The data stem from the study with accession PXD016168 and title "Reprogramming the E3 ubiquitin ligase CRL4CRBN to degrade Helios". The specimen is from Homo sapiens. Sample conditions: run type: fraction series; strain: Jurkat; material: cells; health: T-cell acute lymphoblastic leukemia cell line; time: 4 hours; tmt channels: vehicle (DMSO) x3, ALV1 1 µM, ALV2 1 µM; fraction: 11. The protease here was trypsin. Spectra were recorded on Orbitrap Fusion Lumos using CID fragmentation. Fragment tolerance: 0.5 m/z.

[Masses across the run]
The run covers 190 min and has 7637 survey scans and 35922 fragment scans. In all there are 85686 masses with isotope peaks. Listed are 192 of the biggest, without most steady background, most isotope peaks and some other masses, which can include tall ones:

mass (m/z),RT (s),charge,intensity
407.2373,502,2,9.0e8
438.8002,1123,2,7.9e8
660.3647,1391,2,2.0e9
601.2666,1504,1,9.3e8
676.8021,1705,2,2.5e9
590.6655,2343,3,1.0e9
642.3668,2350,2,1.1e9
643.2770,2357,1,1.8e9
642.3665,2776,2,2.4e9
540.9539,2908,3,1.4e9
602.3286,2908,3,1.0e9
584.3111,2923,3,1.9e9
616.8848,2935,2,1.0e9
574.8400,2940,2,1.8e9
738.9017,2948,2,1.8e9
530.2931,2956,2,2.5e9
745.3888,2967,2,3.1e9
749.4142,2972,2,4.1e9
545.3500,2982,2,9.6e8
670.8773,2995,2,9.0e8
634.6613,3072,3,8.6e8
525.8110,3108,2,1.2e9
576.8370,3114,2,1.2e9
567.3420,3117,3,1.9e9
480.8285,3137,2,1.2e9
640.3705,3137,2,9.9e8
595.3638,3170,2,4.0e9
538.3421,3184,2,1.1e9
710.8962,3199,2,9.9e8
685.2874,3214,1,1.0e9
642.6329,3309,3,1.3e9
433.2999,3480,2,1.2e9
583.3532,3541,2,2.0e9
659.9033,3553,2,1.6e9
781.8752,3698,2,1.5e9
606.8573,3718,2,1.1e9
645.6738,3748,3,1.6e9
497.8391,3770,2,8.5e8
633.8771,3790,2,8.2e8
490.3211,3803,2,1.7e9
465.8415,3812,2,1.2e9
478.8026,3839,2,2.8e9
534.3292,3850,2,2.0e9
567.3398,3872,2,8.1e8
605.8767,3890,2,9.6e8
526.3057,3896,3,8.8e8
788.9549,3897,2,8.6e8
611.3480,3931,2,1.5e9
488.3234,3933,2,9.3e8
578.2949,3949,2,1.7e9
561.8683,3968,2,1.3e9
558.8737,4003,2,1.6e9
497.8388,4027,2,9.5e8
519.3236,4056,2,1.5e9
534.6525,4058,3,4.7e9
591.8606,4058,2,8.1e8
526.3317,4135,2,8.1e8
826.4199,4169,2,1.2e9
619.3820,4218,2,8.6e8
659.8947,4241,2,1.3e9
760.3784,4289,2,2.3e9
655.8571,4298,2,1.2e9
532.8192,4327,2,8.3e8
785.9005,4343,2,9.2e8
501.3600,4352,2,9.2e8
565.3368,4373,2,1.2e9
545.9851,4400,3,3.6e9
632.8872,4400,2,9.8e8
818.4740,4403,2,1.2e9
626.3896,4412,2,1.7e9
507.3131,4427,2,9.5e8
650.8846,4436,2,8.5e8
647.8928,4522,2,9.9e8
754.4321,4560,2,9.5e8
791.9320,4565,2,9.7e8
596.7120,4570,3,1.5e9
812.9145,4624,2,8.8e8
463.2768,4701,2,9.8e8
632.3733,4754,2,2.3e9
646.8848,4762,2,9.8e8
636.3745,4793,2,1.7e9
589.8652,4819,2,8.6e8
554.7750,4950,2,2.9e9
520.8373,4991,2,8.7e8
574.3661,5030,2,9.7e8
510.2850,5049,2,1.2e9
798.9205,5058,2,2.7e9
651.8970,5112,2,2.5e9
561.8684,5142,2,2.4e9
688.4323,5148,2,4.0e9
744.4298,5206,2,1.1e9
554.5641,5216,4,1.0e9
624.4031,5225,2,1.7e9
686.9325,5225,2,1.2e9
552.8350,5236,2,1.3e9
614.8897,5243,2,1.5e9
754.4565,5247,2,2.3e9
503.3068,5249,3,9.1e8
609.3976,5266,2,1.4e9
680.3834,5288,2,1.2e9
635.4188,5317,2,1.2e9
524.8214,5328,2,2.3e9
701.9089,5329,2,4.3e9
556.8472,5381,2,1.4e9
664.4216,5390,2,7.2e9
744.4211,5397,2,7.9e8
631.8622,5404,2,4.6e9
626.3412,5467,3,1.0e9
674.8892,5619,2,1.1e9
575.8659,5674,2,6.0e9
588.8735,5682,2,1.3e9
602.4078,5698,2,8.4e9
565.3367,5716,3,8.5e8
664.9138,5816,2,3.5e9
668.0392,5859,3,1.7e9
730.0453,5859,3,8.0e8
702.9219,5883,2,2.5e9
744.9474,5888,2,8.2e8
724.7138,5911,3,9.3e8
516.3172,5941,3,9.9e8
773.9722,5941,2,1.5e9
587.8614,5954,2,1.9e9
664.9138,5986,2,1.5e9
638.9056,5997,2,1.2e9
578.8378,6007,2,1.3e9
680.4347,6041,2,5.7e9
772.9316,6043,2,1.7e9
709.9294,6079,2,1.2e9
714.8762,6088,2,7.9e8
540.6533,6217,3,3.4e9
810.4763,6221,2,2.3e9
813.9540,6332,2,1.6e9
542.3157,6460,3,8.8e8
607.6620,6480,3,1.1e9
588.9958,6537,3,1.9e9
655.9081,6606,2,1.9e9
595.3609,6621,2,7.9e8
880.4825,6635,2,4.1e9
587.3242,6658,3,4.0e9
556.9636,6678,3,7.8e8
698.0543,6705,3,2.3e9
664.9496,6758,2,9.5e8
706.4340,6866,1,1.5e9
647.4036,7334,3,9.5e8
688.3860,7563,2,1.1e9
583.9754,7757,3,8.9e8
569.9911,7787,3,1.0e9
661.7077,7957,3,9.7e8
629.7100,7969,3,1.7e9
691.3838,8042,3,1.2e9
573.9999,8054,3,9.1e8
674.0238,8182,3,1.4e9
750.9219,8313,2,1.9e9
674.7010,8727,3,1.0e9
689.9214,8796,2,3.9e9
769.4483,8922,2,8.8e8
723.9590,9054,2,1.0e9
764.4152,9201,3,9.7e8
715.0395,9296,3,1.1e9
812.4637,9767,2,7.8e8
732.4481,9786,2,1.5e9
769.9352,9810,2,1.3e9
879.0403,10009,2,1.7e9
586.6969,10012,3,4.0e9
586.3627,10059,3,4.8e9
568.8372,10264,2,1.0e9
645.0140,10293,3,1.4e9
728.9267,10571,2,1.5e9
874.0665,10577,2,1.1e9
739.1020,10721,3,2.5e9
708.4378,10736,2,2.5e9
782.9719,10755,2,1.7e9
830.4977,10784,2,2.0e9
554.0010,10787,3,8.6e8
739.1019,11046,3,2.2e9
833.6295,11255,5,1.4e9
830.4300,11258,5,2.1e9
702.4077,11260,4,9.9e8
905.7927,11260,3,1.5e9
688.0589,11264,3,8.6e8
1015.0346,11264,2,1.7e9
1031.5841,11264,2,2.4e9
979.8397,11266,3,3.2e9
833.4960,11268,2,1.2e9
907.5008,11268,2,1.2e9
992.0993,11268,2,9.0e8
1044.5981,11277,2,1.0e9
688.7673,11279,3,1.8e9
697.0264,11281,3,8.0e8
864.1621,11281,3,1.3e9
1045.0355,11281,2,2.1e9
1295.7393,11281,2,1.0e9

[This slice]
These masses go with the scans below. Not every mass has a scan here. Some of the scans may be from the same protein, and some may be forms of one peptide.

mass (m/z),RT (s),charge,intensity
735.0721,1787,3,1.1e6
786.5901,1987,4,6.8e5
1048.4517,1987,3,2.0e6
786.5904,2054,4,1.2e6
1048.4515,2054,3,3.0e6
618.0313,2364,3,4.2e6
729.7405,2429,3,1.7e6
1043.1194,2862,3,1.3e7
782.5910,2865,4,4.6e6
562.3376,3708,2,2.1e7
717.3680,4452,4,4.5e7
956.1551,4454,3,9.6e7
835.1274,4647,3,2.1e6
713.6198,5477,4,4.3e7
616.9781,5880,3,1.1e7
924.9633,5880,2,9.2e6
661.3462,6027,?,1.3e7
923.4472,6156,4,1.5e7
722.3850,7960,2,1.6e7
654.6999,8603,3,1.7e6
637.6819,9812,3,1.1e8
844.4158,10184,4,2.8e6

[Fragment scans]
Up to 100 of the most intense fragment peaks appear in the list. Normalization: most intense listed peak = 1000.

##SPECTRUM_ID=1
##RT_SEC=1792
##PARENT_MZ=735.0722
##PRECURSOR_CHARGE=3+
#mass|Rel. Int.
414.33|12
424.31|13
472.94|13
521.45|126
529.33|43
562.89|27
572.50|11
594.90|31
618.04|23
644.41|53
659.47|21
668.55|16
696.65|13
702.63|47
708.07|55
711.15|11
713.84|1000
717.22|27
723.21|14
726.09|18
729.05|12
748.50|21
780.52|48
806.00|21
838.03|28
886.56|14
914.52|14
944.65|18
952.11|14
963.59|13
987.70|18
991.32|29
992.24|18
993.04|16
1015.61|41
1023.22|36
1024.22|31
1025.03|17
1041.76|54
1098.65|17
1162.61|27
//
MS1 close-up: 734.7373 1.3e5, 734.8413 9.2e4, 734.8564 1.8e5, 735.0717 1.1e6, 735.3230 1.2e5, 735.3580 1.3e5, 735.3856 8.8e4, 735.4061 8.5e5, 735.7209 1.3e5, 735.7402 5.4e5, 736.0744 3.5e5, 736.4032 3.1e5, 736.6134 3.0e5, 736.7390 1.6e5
Candidate peptides: {"(+229.16)-AIDDNQEM(+15.99)PPNK(+229.16)K(+229.16)": "firm"}
Peak annotations: 521.45 y(5)²⁺ | 529.33 b(3) | 594.90 y(6)²⁺ | 644.41 b(4) | 659.47 y(7)²⁺ | 780.52 y(9)²⁺ | 838.03 y(10)²⁺ | 886.56 b(6) | 1015.61 b(7) | 1041.76 y(5) | 1162.61 b(8)

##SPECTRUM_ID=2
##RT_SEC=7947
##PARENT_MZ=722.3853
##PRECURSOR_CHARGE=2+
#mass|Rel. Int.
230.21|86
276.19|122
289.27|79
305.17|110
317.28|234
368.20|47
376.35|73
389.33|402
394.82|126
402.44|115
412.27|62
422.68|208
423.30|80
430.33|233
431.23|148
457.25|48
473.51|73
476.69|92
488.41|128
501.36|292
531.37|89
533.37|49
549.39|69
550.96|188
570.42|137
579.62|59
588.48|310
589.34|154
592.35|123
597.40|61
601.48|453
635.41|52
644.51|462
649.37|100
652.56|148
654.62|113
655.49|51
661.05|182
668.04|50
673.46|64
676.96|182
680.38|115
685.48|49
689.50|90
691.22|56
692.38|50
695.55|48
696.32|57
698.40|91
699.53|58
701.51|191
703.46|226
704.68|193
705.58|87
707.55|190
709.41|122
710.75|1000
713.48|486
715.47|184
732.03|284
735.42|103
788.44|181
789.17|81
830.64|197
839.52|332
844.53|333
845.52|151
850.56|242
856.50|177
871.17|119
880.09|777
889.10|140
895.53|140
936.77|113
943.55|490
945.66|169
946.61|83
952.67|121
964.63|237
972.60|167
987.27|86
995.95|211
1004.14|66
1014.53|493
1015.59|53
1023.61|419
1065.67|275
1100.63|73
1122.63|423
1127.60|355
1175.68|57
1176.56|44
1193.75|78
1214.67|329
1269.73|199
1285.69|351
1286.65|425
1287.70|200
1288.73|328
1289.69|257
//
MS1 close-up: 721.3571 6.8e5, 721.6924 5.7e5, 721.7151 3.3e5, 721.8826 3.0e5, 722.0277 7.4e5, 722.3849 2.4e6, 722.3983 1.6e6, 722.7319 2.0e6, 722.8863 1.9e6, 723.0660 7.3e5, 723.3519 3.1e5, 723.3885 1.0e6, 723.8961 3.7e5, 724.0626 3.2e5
Candidate peptides: {"(+229.16)-SLASFC(+57.02)GAVFR": "firm"}
Peak annotations: 289.27 a(1) | 317.28 b(1) | 402.44 a(2) | 412.27 b(2)-H2O | 430.33 b(2) | 473.51 a(3) | 501.36 b(3) | 549.39 y(5) | 570.42 b(4)-H2O | 588.48 b(4) | 589.34 b(4) M+1 | 709.41 y(6) | 713.48 precursor-H2O²⁺ | 735.42 b(5) | 856.50 y(7) | 895.53 b(6) | 943.55 y(8) | 952.67 b(7) | 1014.53 y(9) | 1015.59 y(9) M+1 | 1023.61 b(8) | 1122.63 b(9) | 1127.60 y(10) | 1269.73 b(10)

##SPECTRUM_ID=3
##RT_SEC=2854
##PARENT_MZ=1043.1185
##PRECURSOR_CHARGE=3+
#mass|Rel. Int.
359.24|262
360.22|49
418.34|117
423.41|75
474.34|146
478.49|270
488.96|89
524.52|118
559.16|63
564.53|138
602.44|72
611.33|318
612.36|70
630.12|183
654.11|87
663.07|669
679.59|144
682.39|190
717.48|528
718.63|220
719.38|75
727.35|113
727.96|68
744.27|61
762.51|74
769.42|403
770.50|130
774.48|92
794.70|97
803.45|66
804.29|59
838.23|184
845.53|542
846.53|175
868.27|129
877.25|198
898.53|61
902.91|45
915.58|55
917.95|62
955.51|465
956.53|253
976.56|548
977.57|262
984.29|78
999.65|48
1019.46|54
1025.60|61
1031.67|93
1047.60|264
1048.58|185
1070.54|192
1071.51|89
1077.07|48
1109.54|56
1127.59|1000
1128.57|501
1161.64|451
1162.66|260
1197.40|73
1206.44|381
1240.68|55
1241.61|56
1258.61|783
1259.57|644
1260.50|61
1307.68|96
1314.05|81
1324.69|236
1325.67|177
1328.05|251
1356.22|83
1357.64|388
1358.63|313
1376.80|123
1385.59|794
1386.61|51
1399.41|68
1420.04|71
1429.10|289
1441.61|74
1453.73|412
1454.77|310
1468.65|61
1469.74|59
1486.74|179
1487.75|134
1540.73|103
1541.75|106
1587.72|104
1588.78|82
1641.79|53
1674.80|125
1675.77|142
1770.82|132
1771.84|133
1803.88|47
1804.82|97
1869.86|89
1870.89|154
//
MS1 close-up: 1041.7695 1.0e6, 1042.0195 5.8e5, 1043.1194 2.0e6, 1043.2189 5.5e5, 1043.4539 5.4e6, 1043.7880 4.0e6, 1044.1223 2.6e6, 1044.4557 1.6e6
Candidate peptides: {"(+229.16)-TSPSDGAMANYESTEVMGDGESAHDSPR": "firm"}
Peak annotations: 359.24 y(3) | 360.22 y(3) M+1 | 418.34 b(2) | 474.34 y(4) | 478.49 y(9)²⁺ | 488.96 b(8)²⁺ | 559.16 y(16)³⁺ | 564.53 y(11)²⁺ | 602.44 b(4) | 611.33 y(5) | 612.36 y(5) M+1 | 630.12 y(12)²⁺ | 663.07 b(11)²⁺ | 679.59 y(13)²⁺ | 682.39 y(6) | 717.48 b(5) | 718.63 b(5) M+1 | 769.42 y(7) | 770.50 y(7) M+1 | 774.48 b(6) | 794.70 y(15)²⁺ | 838.23 y(16)²⁺ | 845.53 b(7) | 846.53 b(7) M+1 | 877.25 b(15)-H2O²⁺ | 898.53 y(8) | 955.51 y(9) | 956.53 y(9) M+1 | 976.56 b(8) | 977.57 b(8) M+1 | 984.29 y(18)²⁺ | 1047.60 b(9) | 1048.58 b(9) M+1 | 1070.54 y(10) | 1071.51 y(10) M+1 | 1109.54 y(11)-H2O | 1127.59 y(11) | 1128.57 y(11) M+1 | 1161.64 b(10) | 1162.66 b(10) M+1 | 1206.44 y(23)²⁺ | 1240.68 y(12)-H2O | 1241.61 y(12)-NH3 | 1258.61 y(12) | 1259.57 y(12) M+1 | 1324.69 b(11) | 1325.67 b(11) M+1 | 1328.05 b(24)²⁺ | 1357.64 y(13) | 1358.63 y(13) M+1 | 1399.41 y(27)²⁺ | 1453.73 b(12) | 1454.77 b(12) M+1 | 1486.74 y(14) | 1487.75 y(14) M+1 | 1540.73 b(13) | 1541.75 b(13) M+1 | 1587.72 y(15) | 1588.78 y(15) M+1 | 1641.79 b(14) | 1674.80 y(16) | 1675.77 y(16) M+1 | 1770.82 b(15) | 1771.84 b(15) M+1 | 1803.88 y(17) | 1869.86 b(16)

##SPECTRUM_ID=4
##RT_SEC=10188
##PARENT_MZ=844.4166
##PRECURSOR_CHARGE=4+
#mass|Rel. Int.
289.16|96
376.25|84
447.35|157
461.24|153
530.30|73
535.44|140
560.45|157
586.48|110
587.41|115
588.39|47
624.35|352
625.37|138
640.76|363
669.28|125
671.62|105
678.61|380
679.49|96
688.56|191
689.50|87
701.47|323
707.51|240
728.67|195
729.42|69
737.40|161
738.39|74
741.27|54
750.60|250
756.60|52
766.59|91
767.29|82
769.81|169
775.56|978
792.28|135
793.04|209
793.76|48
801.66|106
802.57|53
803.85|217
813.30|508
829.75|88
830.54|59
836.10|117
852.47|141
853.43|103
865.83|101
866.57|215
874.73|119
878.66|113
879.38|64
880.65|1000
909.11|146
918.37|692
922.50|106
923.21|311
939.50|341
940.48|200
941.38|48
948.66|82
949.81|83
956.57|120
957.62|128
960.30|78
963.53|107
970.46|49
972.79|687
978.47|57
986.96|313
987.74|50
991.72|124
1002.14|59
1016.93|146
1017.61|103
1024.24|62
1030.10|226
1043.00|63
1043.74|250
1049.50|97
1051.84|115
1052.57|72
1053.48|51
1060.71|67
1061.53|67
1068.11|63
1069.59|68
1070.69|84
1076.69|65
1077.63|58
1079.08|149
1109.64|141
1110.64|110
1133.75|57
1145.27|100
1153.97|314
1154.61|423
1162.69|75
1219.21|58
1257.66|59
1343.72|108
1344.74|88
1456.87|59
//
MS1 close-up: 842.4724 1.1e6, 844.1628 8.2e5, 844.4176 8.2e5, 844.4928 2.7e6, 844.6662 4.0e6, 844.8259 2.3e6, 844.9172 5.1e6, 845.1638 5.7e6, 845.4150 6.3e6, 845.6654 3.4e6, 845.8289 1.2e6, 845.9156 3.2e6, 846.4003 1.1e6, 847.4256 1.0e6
Candidate peptides: {"(+229.16)-NVGSPSANIPEHWHYISFGLSDLYGDNR": "firm"}
Peak annotations: 289.16 y(2) | 461.24 y(4) | 587.41 b(4) | 588.39 b(4) M+1 | 624.35 y(5) | 625.37 y(5) M+1 | 640.76 b(15)³⁺ | 737.40 y(6) | 738.39 y(6) M+1 | 852.47 y(7) | 878.66 b(14)²⁺ | 939.50 y(8) | 940.48 y(8) M+1 | 956.57 b(8) | 960.30 b(15)²⁺ | 1016.93 b(16)²⁺ | 1069.59 b(9) | 1109.64 y(10) | 1110.64 y(10) M+1 | 1133.75 b(18)²⁺ | 1153.97 y(19)²⁺ | 1343.72 y(12) | 1344.74 y(12) M+1 | 1456.87 y(13)

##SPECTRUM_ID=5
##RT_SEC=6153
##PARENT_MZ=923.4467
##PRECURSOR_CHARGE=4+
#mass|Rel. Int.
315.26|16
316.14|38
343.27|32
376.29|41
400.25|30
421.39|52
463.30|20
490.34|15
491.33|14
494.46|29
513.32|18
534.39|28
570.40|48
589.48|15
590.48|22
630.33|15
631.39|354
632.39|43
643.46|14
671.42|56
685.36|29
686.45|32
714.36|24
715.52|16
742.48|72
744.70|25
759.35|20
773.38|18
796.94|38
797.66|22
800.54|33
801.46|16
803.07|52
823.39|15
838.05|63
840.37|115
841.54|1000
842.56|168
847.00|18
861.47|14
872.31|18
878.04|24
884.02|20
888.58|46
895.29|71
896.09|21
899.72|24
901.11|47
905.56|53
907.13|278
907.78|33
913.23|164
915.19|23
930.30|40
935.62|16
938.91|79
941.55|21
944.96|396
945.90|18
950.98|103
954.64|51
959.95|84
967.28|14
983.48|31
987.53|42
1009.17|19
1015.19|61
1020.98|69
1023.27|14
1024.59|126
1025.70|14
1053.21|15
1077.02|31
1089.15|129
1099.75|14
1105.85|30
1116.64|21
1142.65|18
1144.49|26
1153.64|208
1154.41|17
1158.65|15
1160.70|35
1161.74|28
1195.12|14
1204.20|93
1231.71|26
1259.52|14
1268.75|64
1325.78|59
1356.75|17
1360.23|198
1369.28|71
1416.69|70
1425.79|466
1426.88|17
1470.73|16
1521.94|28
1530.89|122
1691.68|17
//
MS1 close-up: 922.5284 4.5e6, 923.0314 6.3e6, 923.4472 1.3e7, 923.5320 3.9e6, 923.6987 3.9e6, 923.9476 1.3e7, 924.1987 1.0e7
Candidate peptides: {"AEVTEEVEDGK(+229.16)EEDEEEETENSLPIPASK(+229.16)": "firm"}
Peak annotations: 376.29 y(1) | 421.39 y(6)²⁺ | 534.39 y(3) | 631.39 y(4) | 632.39 y(4) M+1 | 838.05 b(13)²⁺ | 841.54 y(6) | 842.56 y(6) M+1 | 950.98 b(15)-H2O²⁺ | 954.64 y(7) | 959.95 b(15)²⁺ | 1024.59 b(16)²⁺ or y(8)-NH3 | 1089.15 b(17)²⁺ | 1153.64 b(18)²⁺ | 1204.20 b(19)²⁺ | 1268.75 b(20)²⁺ | 1325.78 b(21)²⁺ | 1360.23 b(22)-H2O²⁺ | 1369.28 b(22)²⁺ | 1416.69 b(11) | 1425.79 b(23)²⁺ | 1530.89 b(25)²⁺

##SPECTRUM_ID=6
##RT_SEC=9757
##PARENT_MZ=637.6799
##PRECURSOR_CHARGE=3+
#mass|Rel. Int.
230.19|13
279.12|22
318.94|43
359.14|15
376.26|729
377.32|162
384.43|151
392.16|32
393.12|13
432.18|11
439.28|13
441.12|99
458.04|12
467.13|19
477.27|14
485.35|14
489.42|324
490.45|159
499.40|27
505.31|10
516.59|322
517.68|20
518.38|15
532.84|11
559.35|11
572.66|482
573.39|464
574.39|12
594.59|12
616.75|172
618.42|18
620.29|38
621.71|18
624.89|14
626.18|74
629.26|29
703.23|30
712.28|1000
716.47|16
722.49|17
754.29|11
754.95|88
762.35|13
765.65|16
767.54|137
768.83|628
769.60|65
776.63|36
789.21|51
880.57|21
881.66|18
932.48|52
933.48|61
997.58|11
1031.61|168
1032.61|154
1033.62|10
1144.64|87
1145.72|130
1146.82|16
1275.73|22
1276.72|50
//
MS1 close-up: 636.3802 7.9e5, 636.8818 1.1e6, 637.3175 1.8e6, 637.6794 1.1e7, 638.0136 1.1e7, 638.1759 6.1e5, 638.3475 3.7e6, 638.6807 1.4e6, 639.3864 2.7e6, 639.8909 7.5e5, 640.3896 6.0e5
Candidate peptides: {"(+229.16)-IEEDSEVLMM(+15.99)IK(+229.16)": "fair", "(+229.16)-IEEDSEVLM(+15.99)MIK(+229.16)": "speculative"}
Peak annotations, assuming the first: 318.94 y(3)²⁺ | 376.26 y(1) | 377.32 y(1) M+1 | 384.43 y(4)²⁺ | 441.12 y(5)²⁺ | 489.42 y(2) | 516.59 b(7)²⁺ | 572.66 b(8)²⁺ | 573.39 a(3) | 712.28 b(10)²⁺ | 767.54 y(4) | 768.83 b(11)²⁺ | 880.57 y(5) | 932.48 b(6) | 1031.61 b(7) | 1144.64 b(8) | 1275.73 b(9)

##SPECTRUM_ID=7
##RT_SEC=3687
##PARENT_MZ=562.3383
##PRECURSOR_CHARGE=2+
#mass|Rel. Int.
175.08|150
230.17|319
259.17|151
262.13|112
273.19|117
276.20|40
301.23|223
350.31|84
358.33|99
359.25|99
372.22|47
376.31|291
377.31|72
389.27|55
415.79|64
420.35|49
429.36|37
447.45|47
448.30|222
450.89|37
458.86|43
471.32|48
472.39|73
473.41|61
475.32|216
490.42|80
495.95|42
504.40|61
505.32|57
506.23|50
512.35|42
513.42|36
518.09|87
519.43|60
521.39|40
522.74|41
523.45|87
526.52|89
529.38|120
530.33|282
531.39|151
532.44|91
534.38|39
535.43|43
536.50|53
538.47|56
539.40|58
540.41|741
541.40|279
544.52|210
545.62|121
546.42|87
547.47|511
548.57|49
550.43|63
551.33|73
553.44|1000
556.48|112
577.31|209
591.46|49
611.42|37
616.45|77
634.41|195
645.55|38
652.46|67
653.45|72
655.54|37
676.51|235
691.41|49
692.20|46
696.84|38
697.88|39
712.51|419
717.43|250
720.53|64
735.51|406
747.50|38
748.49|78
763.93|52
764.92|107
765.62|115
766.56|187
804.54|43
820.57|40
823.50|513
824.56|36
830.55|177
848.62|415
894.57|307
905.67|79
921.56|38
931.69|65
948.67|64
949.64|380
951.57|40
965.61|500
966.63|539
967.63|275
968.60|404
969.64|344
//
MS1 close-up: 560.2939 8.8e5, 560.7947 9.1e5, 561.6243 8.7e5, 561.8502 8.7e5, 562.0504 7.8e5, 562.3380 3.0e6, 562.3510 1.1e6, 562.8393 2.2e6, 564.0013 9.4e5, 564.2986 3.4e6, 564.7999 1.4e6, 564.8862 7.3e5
Candidate peptides: {"(+229.16)-AFVSTLTR": "firm"}
Peak annotations: 175.08 y(1) | 259.17 y(2)-NH3 | 273.19 a(1) | 276.20 y(2) | 301.23 b(1) | 389.27 y(3) | 420.35 a(2) | 448.30 b(2) | 472.39 y(4)-H2O | 490.42 y(4) | 519.43 a(3) | 529.38 b(3)-H2O | 547.47 b(3) | 548.57 b(3) M+1 | 553.44 precursor-H2O²⁺ | 577.31 y(5) | 616.45 b(4)-H2O | 634.41 b(4) | 676.51 y(6) | 717.43 b(5)-H2O | 735.51 b(5) | 820.57 a(6) | 823.50 y(7) | 824.56 y(7) M+1 | 830.55 b(6)-H2O | 848.62 b(6) | 931.69 b(7)-H2O | 949.64 b(7)

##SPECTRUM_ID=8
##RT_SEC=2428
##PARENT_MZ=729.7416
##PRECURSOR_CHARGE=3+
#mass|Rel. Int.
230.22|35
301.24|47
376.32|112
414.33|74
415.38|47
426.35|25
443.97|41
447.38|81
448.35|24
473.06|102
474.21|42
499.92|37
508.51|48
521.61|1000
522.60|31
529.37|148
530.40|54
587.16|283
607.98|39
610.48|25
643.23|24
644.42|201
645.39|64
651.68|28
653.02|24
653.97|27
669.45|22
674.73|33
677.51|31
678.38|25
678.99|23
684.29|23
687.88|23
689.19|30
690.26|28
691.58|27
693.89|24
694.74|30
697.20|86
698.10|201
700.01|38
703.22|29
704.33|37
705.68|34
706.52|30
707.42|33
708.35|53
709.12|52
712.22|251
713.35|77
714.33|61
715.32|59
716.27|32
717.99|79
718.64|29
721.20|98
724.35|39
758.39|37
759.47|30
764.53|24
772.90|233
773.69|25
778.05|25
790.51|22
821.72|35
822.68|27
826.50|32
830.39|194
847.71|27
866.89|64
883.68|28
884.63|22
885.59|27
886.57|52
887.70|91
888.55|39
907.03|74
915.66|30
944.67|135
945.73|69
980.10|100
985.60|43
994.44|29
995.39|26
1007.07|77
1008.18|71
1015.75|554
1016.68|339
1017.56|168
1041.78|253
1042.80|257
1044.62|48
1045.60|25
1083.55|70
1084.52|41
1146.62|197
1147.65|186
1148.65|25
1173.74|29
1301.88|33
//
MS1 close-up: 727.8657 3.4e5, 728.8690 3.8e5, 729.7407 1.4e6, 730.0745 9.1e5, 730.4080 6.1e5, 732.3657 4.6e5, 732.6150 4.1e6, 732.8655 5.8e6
Against scan 1, the neutral mass is about 15.99 Da lighter. Recurring here: that scan's b(3), b(4), b(6), b(7), y(5) and y(5)²⁺. Moved by the same mass, divided by the ion's charge: that scan's b(8) to 1146.62, y(6)²⁺ to 587.16, y(9)²⁺ to 772.90, y(10)²⁺ to 830.39.
Candidate peptides: {"(+229.16)-AIDDNQEMPPNK(+229.16)K(+229.16)": "firm"}
Peak annotations: 301.24 b(1) | 376.32 y(1) | 414.33 b(2) | 473.06 y(4)²⁺ | 521.61 y(5)²⁺ | 529.37 b(3) | 530.40 b(3) M+1 | 587.16 y(6)²⁺ | 644.42 b(4) | 645.39 b(4) M+1 | 758.39 b(5) | 772.90 y(9)²⁺ | 830.39 y(10)²⁺ | 847.71 y(3) | 886.57 b(6) | 887.70 y(11)²⁺ | 944.67 y(4) | 945.73 y(4) M+1 | 1015.75 b(7) | 1016.68 b(7) M+1 | 1041.78 y(5) | 1146.62 b(8) | 1301.88 y(7)

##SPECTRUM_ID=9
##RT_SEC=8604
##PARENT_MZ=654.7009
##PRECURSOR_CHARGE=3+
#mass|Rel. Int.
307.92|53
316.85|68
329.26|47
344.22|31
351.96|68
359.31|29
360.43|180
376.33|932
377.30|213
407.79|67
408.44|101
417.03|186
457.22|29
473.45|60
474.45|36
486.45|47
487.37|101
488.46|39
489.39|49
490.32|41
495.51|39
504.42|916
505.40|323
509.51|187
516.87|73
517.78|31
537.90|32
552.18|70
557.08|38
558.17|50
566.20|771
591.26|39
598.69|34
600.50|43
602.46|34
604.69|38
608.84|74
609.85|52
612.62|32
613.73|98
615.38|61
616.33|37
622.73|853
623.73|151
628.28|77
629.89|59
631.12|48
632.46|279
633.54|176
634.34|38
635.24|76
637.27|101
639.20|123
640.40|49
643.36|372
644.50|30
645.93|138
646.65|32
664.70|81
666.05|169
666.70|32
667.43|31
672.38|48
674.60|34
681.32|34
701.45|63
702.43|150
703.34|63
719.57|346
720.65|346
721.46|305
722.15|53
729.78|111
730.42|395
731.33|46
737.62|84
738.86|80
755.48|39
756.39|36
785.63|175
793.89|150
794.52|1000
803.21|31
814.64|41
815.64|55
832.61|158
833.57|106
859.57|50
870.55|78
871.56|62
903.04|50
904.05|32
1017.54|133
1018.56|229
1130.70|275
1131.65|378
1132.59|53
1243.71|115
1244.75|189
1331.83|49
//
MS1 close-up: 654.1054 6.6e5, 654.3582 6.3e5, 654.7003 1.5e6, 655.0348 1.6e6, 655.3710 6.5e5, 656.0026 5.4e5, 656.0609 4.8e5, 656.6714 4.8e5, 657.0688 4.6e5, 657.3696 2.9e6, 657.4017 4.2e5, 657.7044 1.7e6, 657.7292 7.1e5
Candidate peptides: {"RLDQELDFILSQQK(+229.16)": "firm"}
Peak annotations: 359.31 y(1)-NH3 | 360.43 y(4)²⁺ | 376.33 y(1) | 377.30 y(1) M+1 | 417.03 y(5)²⁺ | 486.45 y(2)-H2O | 487.37 y(2)-NH3 | 488.46 y(2)-NH3 M+1 | 504.42 y(2) | 505.40 y(2) M+1 | 509.51 b(8)²⁺ | 566.20 b(9)²⁺ | 622.73 b(10)²⁺ | 632.46 y(3) | 666.05 b(11)²⁺ | 701.45 y(4)-H2O | 702.43 y(4)-NH3 | 703.34 y(4)-NH3 M+1 | 719.57 y(4) | 729.78 b(12)²⁺ | 755.48 b(6) | 793.89 b(13)²⁺ | 832.61 y(5) | 833.57 y(5) M+1 | 870.55 b(7) | 1017.54 b(8) | 1130.70 b(9) | 1243.71 b(10)

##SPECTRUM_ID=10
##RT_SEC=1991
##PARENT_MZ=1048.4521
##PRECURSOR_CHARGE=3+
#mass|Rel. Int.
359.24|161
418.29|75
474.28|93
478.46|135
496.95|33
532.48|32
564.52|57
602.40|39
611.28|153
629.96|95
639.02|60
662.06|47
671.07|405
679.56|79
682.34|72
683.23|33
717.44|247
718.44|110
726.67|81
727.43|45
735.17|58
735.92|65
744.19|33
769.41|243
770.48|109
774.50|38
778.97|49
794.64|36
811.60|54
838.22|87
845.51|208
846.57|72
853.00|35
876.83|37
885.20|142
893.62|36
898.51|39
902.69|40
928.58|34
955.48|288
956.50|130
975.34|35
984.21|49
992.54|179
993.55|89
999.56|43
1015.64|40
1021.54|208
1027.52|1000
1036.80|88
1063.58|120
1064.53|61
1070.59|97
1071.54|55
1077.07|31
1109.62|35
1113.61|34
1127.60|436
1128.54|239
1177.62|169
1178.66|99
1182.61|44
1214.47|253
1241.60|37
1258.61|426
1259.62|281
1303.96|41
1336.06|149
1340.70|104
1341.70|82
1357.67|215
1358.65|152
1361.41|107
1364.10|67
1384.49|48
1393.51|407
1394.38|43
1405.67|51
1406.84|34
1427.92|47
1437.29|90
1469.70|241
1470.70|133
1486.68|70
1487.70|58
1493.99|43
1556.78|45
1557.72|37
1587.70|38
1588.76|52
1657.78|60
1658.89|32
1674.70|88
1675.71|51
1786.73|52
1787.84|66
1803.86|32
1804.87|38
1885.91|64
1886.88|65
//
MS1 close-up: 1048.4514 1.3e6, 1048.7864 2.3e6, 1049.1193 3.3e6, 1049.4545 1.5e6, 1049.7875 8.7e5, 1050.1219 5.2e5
Against scan 3, the neutral mass is about 16.00 Da heavier. The peaks in common include that scan's y(13)²⁺, y(14), y(15), y(15)²⁺, y(16), y(16)²⁺, y(17) and y(18)²⁺. Moved by the same mass, divided by the ion's charge: scan 3's b(8) to 992.54, b(9) to 1063.58, b(10) to 1177.62, b(11) to 1340.70, b(11)²⁺ to 671.07.
Candidate peptides: {"(+229.16)-TSPSDGAM(+15.99)ANYESTEVMGDGESAHDSPR": "firm"}
Peak annotations: 359.24 y(3) | 418.29 b(2) | 474.28 y(4) | 478.46 y(9)²⁺ | 602.40 b(4) | 611.28 y(5) | 629.96 y(12)²⁺ | 671.07 b(11)²⁺ | 679.56 y(13)²⁺ | 682.34 y(6) | 683.23 y(6) M+1 | 717.44 b(5) | 718.44 b(5) M+1 | 769.41 y(7) | 770.48 y(7) M+1 | 774.50 b(6) | 794.64 y(15)²⁺ | 838.22 y(16)²⁺ | 845.51 b(7) | 846.57 b(7) M+1 | 885.20 b(15)-H2O²⁺ | 898.51 y(8) | 902.69 y(17)²⁺ | 955.48 y(9) | 956.50 y(9) M+1 | 984.21 y(18)²⁺ | 992.54 b(8) | 993.55 b(8) M+1 | 1063.58 b(9) | 1064.53 b(9) M+1 | 1070.59 y(10) | 1071.54 y(10) M+1 | 1109.62 y(11)-H2O | 1127.60 y(11) | 1128.54 y(11) M+1 | 1177.62 b(10) | 1178.66 b(10) M+1 | 1214.47 y(23)²⁺ | 1241.60 y(12)-NH3 | 1258.61 y(12) | 1259.62 y(12) M+1 | 1336.06 b(24)²⁺ | 1340.70 b(11) | 1341.70 b(11) M+1 | 1357.67 y(13) | 1358.65 y(13) M+1 | 1393.51 b(25)²⁺ | 1469.70 b(12) | 1470.70 b(12) M+1 | 1486.68 y(14) | 1487.70 y(14) M+1 | 1556.78 b(13) | 1557.72 b(13) M+1 | 1587.70 y(15) | 1657.78 b(14) | 1658.89 b(14) M+1 | 1674.70 y(16) | 1675.71 y(16) M+1 | 1803.86 y(17) | 1804.87 y(17) M+1 | 1885.91 b(16) | 1886.88 b(16) M+1

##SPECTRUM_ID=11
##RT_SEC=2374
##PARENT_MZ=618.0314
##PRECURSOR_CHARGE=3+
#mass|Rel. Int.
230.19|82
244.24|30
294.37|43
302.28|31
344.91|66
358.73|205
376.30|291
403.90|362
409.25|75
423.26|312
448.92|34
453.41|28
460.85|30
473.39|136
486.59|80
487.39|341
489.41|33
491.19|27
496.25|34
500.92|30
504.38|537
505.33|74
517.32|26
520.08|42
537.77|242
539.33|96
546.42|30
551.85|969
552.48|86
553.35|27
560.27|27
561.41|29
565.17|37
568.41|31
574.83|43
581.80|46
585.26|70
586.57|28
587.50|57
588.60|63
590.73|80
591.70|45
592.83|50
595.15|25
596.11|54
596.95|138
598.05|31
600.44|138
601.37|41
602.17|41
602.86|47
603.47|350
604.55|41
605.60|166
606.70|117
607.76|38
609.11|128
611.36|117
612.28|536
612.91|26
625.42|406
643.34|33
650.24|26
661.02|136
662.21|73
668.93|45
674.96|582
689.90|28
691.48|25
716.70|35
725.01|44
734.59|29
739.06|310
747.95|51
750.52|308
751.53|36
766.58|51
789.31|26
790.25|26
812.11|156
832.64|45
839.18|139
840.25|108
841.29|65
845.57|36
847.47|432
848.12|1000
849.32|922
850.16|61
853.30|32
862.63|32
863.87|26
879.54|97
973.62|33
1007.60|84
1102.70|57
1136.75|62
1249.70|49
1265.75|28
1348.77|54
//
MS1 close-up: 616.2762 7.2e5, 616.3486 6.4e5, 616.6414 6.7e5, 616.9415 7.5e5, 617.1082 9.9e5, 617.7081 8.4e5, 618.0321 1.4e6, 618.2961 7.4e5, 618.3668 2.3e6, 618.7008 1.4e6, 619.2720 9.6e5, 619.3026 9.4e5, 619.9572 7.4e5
Candidate peptides: {"(+229.16)-K(+229.16)EEQEFVQK(+229.16)": "firm"}
Peak annotations: 358.73 b(2)²⁺ | 376.30 y(1) | 423.26 b(3)²⁺ | 487.39 b(4)²⁺ | 504.38 y(2) | 505.33 y(2) M+1 | 551.85 b(5)²⁺ | 587.50 b(1) | 603.47 y(3) | 604.55 y(3) M+1 | 612.28 precursor-H2O³⁺ | 625.42 b(6)²⁺ | 674.96 b(7)²⁺ | 739.06 b(8)²⁺ | 750.52 y(4) | 751.53 y(4) M+1 | 845.57 b(3) | 879.54 y(5) | 973.62 b(4) | 1007.60 y(6) | 1102.70 b(5) | 1136.75 y(7) | 1249.70 b(6) | 1265.75 y(8) | 1348.77 b(7)

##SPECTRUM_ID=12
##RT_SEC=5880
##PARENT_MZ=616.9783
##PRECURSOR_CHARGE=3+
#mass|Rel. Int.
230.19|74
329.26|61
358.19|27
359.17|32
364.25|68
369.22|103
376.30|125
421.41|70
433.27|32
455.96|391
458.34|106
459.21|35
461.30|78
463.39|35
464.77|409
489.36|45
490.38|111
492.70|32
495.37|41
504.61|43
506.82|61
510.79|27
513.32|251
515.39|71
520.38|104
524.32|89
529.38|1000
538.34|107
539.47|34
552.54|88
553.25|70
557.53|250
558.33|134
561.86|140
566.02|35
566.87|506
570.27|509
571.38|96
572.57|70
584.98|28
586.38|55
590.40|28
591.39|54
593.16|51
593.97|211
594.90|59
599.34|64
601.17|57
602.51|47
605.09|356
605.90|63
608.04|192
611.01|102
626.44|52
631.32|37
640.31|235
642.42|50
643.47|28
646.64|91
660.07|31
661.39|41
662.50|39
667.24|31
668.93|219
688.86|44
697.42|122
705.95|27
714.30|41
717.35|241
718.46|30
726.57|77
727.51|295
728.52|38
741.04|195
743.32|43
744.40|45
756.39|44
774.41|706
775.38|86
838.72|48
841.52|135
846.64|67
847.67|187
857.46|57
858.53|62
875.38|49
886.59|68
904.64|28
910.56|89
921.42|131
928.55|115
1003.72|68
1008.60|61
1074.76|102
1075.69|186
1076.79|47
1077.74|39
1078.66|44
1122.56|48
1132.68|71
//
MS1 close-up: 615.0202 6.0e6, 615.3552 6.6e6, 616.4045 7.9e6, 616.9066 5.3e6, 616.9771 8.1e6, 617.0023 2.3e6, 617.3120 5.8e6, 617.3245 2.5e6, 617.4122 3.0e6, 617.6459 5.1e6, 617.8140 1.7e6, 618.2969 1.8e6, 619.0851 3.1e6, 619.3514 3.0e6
Candidate peptides: {"(+229.16)-GGNVGINSFGFGGSNVH": "firm"}
Peak annotations: 369.22 y(3) | 455.96 b(8)-H2O²⁺ | 458.34 b(3) | 459.21 b(3) M+1 | 461.30 y(9)²⁺ | 464.77 b(8)²⁺ | 513.32 y(5) | 529.38 b(9)-H2O²⁺ or a(4) | 538.34 b(9)²⁺ | 561.86 y(11)²⁺ | 566.87 b(10)²⁺ | 570.27 y(6) | 571.38 y(6) M+1 | 611.01 precursor-H2O³⁺ | 640.31 b(11)²⁺ | 668.93 b(12)²⁺ | 697.42 b(13)²⁺ | 717.35 y(7) | 718.46 y(7) M+1 | 727.51 b(6) | 728.52 b(6) M+1 | 741.04 b(14)²⁺ | 774.41 y(8) | 775.38 y(8) M+1 | 841.52 b(7) | 847.67 b(16)²⁺ | 910.56 b(8)-H2O | 921.42 y(9) | 928.55 b(8) | 1075.69 b(9) | 1076.79 b(9) M+1 | 1122.56 y(11) | 1132.68 b(10)

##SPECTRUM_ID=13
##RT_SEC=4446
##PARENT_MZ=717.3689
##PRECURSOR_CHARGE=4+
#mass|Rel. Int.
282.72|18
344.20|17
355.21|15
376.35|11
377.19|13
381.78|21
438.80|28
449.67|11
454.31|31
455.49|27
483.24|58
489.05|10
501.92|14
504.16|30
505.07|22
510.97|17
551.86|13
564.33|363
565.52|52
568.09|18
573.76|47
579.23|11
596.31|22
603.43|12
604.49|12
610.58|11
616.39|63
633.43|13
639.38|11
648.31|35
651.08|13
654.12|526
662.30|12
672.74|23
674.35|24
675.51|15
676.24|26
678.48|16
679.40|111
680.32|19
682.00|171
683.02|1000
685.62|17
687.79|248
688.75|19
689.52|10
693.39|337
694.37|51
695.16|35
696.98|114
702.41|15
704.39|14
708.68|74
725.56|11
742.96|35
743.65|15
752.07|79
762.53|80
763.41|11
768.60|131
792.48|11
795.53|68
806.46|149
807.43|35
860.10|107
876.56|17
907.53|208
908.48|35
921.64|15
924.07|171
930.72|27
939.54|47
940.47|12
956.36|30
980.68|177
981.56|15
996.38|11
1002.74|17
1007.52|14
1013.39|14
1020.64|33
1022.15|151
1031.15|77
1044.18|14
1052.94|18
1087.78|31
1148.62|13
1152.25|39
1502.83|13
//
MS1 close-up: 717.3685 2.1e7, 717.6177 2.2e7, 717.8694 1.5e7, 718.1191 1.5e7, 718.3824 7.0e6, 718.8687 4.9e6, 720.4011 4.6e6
Candidate peptides: {"(+229.16)-M(+15.99)QQENMK(+229.16)PQEQLTLEPYER": "firm"}
Peak annotations: 381.78 b(4)²⁺ | 438.80 b(5)²⁺ | 454.31 y(7)²⁺ | 564.33 y(4) | 565.52 y(4) M+1 | 616.39 b(3)-NH3 | 683.02 b(7)²⁺ | 693.39 y(5) | 742.96 y(12)-H2O²⁺ | 752.07 y(12)²⁺ | 762.53 b(4) | 763.41 b(4) M+1 | 795.53 b(9)²⁺ | 806.46 y(6) | 807.43 y(6) M+1 | 860.10 b(10)²⁺ | 907.53 y(7) | 908.48 y(7) M+1 | 924.07 b(11)²⁺ | 930.72 y(13)²⁺ | 980.68 b(12)²⁺ | 1020.64 y(8) | 1022.15 b(13)-H2O²⁺ | 1031.15 b(13)²⁺ | 1087.78 b(14)²⁺ | 1152.25 b(15)²⁺ | 1502.83 y(12)

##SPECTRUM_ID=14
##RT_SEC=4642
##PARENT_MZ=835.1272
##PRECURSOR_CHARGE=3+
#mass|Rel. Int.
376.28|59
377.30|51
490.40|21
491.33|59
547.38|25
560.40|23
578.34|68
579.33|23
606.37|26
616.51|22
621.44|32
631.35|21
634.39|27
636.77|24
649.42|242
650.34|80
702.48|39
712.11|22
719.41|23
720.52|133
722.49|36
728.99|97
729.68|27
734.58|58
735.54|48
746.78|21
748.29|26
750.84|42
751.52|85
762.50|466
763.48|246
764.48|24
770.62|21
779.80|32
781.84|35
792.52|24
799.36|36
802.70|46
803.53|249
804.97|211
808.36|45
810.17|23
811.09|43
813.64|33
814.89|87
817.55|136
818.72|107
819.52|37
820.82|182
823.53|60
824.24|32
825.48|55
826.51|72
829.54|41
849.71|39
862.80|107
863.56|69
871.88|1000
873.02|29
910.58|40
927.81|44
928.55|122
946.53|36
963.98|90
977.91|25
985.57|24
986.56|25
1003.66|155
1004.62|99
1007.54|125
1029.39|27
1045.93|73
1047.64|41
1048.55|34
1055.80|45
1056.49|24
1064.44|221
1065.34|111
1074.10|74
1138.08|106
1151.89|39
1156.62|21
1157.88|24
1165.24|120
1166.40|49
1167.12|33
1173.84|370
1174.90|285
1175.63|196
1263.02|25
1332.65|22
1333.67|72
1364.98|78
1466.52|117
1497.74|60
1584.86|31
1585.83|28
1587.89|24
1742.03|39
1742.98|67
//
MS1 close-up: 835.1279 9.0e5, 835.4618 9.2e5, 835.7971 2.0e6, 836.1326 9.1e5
Candidate peptides: {"(+229.16)-FNSAIPSTPSIRPNGTSGNK(+229.16)": "firm"}
Peak annotations: 376.28 y(1) | 490.40 y(2) | 491.33 b(2) | 547.38 y(3) | 560.40 b(3)-H2O | 578.34 b(3) | 579.33 b(3) M+1 | 631.35 b(4)-H2O | 634.39 y(4) | 649.42 b(4) | 650.34 b(4) M+1 | 728.99 y(12)²⁺ | 762.50 b(5) | 763.48 b(5) M+1 | 792.52 y(6) | 862.80 y(15)-H2O²⁺ | 871.88 y(15)²⁺ | 946.53 b(7) | 963.98 y(17)²⁺ | 985.57 y(8)-H2O | 986.56 y(8)-NH3 | 1003.66 y(8) | 1004.62 y(8) M+1 | 1007.54 b(18)²⁺ or y(18)²⁺ | 1047.64 b(8) | 1048.55 b(8) M+1 | 1064.44 y(19)²⁺ or b(19)²⁺ | 1742.03 y(15)

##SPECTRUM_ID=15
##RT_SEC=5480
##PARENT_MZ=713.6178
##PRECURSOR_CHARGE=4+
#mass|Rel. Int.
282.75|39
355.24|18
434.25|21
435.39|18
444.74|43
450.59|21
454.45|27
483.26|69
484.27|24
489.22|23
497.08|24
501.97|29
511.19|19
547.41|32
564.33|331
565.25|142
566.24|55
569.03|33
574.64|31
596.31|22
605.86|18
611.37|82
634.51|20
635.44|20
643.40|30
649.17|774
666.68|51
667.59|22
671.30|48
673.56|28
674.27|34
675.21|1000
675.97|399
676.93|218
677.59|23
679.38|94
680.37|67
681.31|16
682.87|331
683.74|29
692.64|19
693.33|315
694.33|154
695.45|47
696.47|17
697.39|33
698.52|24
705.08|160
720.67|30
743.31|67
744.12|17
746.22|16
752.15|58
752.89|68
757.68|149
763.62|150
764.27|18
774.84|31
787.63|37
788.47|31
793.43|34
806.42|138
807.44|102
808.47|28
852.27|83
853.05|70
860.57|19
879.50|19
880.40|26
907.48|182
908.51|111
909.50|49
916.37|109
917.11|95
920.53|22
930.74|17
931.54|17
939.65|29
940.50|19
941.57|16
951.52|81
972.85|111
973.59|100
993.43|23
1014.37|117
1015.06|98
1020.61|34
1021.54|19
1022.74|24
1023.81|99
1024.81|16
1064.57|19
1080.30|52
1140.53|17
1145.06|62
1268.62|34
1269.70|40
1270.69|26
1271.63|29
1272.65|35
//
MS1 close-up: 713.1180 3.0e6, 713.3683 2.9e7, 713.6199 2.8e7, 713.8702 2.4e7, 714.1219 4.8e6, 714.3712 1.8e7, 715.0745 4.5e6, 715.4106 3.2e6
Candidate peptides: {"(+229.16)-MQQEN(+0.98)MK(+229.16)PQEQLTLEPYER": "tentative", "(+229.16)-MQQENMK(+229.16)PQ(+0.98)EQLTLEPYER": "speculative", "(+229.16)-MQQENMK(+229.16)PQEQLTLEPYER with an M+1 precursor": "speculative", "(+229.16)-MQQENMK(+229.16)PQEQ(+0.98)LTLEPYER": "speculative"}
Peak annotations, assuming the first: 489.22 b(2) | 564.33 y(4) | 565.25 y(4) M+1 | 675.21 b(7)²⁺ or y(5)-H2O | 693.33 y(5) | 694.33 y(5) M+1 | 806.42 y(6) | 852.27 b(10)²⁺ | 907.48 y(7) | 908.51 y(7) M+1 | 916.37 b(11)²⁺ | 972.85 b(12)²⁺ | 1020.61 y(8) | 1021.54 y(8) M+1 | 1023.81 b(13)²⁺ | 1080.30 b(14)²⁺

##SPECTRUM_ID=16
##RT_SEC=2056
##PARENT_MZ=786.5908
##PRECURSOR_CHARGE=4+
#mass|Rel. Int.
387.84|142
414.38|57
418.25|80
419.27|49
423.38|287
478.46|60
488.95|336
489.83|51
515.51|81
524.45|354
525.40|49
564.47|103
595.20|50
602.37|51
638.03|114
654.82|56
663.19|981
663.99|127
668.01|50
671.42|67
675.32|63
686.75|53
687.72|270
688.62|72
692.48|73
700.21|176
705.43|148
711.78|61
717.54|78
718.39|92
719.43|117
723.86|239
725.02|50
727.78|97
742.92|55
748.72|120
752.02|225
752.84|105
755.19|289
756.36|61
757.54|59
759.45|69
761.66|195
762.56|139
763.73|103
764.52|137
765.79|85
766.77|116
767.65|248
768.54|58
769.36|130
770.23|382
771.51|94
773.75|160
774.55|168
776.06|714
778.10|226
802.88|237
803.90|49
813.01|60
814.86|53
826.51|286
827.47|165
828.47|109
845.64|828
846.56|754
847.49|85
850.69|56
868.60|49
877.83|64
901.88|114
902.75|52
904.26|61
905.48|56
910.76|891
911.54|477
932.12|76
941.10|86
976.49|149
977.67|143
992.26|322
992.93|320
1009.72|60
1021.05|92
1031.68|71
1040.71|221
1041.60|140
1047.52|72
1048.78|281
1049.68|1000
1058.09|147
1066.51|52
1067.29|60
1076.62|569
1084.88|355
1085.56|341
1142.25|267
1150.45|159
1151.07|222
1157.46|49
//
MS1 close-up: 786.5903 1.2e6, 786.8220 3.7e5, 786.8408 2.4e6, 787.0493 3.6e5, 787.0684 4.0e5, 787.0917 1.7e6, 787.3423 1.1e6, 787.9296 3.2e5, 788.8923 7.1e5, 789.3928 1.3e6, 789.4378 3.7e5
Same neutral mass as scan 10, at another charge. A modification may sit on another residue here, which would move the fragments between the two sites. Recurring here: scan 10's b(2), b(4), b(6) and y(7).
Candidate peptides: {"(+229.16)-TSPSDGAMANYESTEVM(+15.99)GDGESAHDSPR": "firm"}
Peak annotations: 418.25 b(2) | 564.47 y(11)²⁺ or y(16)³⁺ | 602.37 b(4) | 752.02 y(14)²⁺ | 769.36 y(7) | 774.55 b(6) | 845.64 y(16)²⁺ or b(7) | 910.76 y(17)²⁺ | 976.49 b(8) | 992.26 y(18)²⁺ | 1047.52 b(9) | 1084.88 y(20)²⁺ | 1150.45 y(21)²⁺

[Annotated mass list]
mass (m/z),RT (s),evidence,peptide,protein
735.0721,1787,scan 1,(+229.16)-AIDDNQEM(+15.99)PPNK(+229.16)K(+229.16),THOC2
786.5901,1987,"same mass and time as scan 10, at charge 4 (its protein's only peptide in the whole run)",(+229.16)-TSPSDGAM(+15.99)ANYESTEVMGDGESAHDSPR,GAPVD1 (or a close relative) (rests on one peptide)
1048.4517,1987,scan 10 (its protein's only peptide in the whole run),(+229.16)-TSPSDGAM(+15.99)ANYESTEVMGDGESAHDSPR,GAPVD1 (or a close relative) (rests on one peptide)
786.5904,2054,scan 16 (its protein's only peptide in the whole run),(+229.16)-TSPSDGAMANYESTEVM(+15.99)GDGESAHDSPR,GAPVD1 (or a close relative) (rests on one peptide)
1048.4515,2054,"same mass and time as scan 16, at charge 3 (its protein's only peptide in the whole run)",(+229.16)-TSPSDGAMANYESTEVM(+15.99)GDGESAHDSPR,GAPVD1 (or a close relative) (rests on one peptide)
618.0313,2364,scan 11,(+229.16)-K(+229.16)EEQEFVQK(+229.16),a variant or close relative of SLK
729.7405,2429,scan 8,(+229.16)-AIDDNQEMPPNK(+229.16)K(+229.16),THOC2
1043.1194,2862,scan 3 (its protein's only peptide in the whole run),(+229.16)-TSPSDGAMANYESTEVMGDGESAHDSPR,GAPVD1 (or a close relative) (rests on one peptide)
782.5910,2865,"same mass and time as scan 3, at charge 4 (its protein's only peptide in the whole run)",(+229.16)-TSPSDGAMANYESTEVMGDGESAHDSPR,GAPVD1 (or a close relative) (rests on one peptide)
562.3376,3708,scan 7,(+229.16)-AFVSTLTR,FASN
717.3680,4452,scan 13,(+229.16)-M(+15.99)QQENMK(+229.16)PQEQLTLEPYER,FBL
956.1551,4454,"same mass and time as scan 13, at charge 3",(+229.16)-M(+15.99)QQENMK(+229.16)PQEQLTLEPYER,FBL
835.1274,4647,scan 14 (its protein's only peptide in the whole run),(+229.16)-FNSAIPSTPSIRPNGTSGNK(+229.16),CKAP2L (rests on one peptide)
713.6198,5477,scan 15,(+229.16)-MQQEN(+0.98)MK(+229.16)PQEQLTLEPYER (modification uncertain),FBL
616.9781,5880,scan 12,(+229.16)-GGNVGINSFGFGGSNVH,FASN
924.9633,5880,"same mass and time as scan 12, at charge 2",(+229.16)-GGNVGINSFGFGGSNVH,FASN
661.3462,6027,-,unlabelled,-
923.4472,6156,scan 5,AEVTEEVEDGK(+229.16)EEDEEEETENSLPIPASK(+229.16),SLK
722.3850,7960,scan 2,(+229.16)-SLASFC(+57.02)GAVFR,THOC2
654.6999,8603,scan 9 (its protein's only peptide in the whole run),RLDQELDFILSQQK(+229.16),NUP62 (rests on one peptide)
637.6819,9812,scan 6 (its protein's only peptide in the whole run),(+229.16)-IEEDSEVLMM(+15.99)IK(+229.16) (site uncertain),CUTA (rests on one peptide)
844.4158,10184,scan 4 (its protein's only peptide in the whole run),(+229.16)-NVGSPSANIPEHWHYISFGLSDLYGDNR,SUFU (rests on one peptide)

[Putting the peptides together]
- Scans 1, 2 and 8: 2 peptides of THO complex subunit 2 (THOC2, Q8NI27). These scans cover residues 641-651 and 912-924 of its 1593 residues.
- Scans 5 and 11: 2 peptides of STE20-like serine/threonine-protein kinase (SLK, Q9H2G2) or of its close relatives.
- Scans 7 and 12: 2 peptides of Fatty acid synthase (FASN, P49327). These scans cover residues 385-401 and 1531-1538 of its 2511 residues.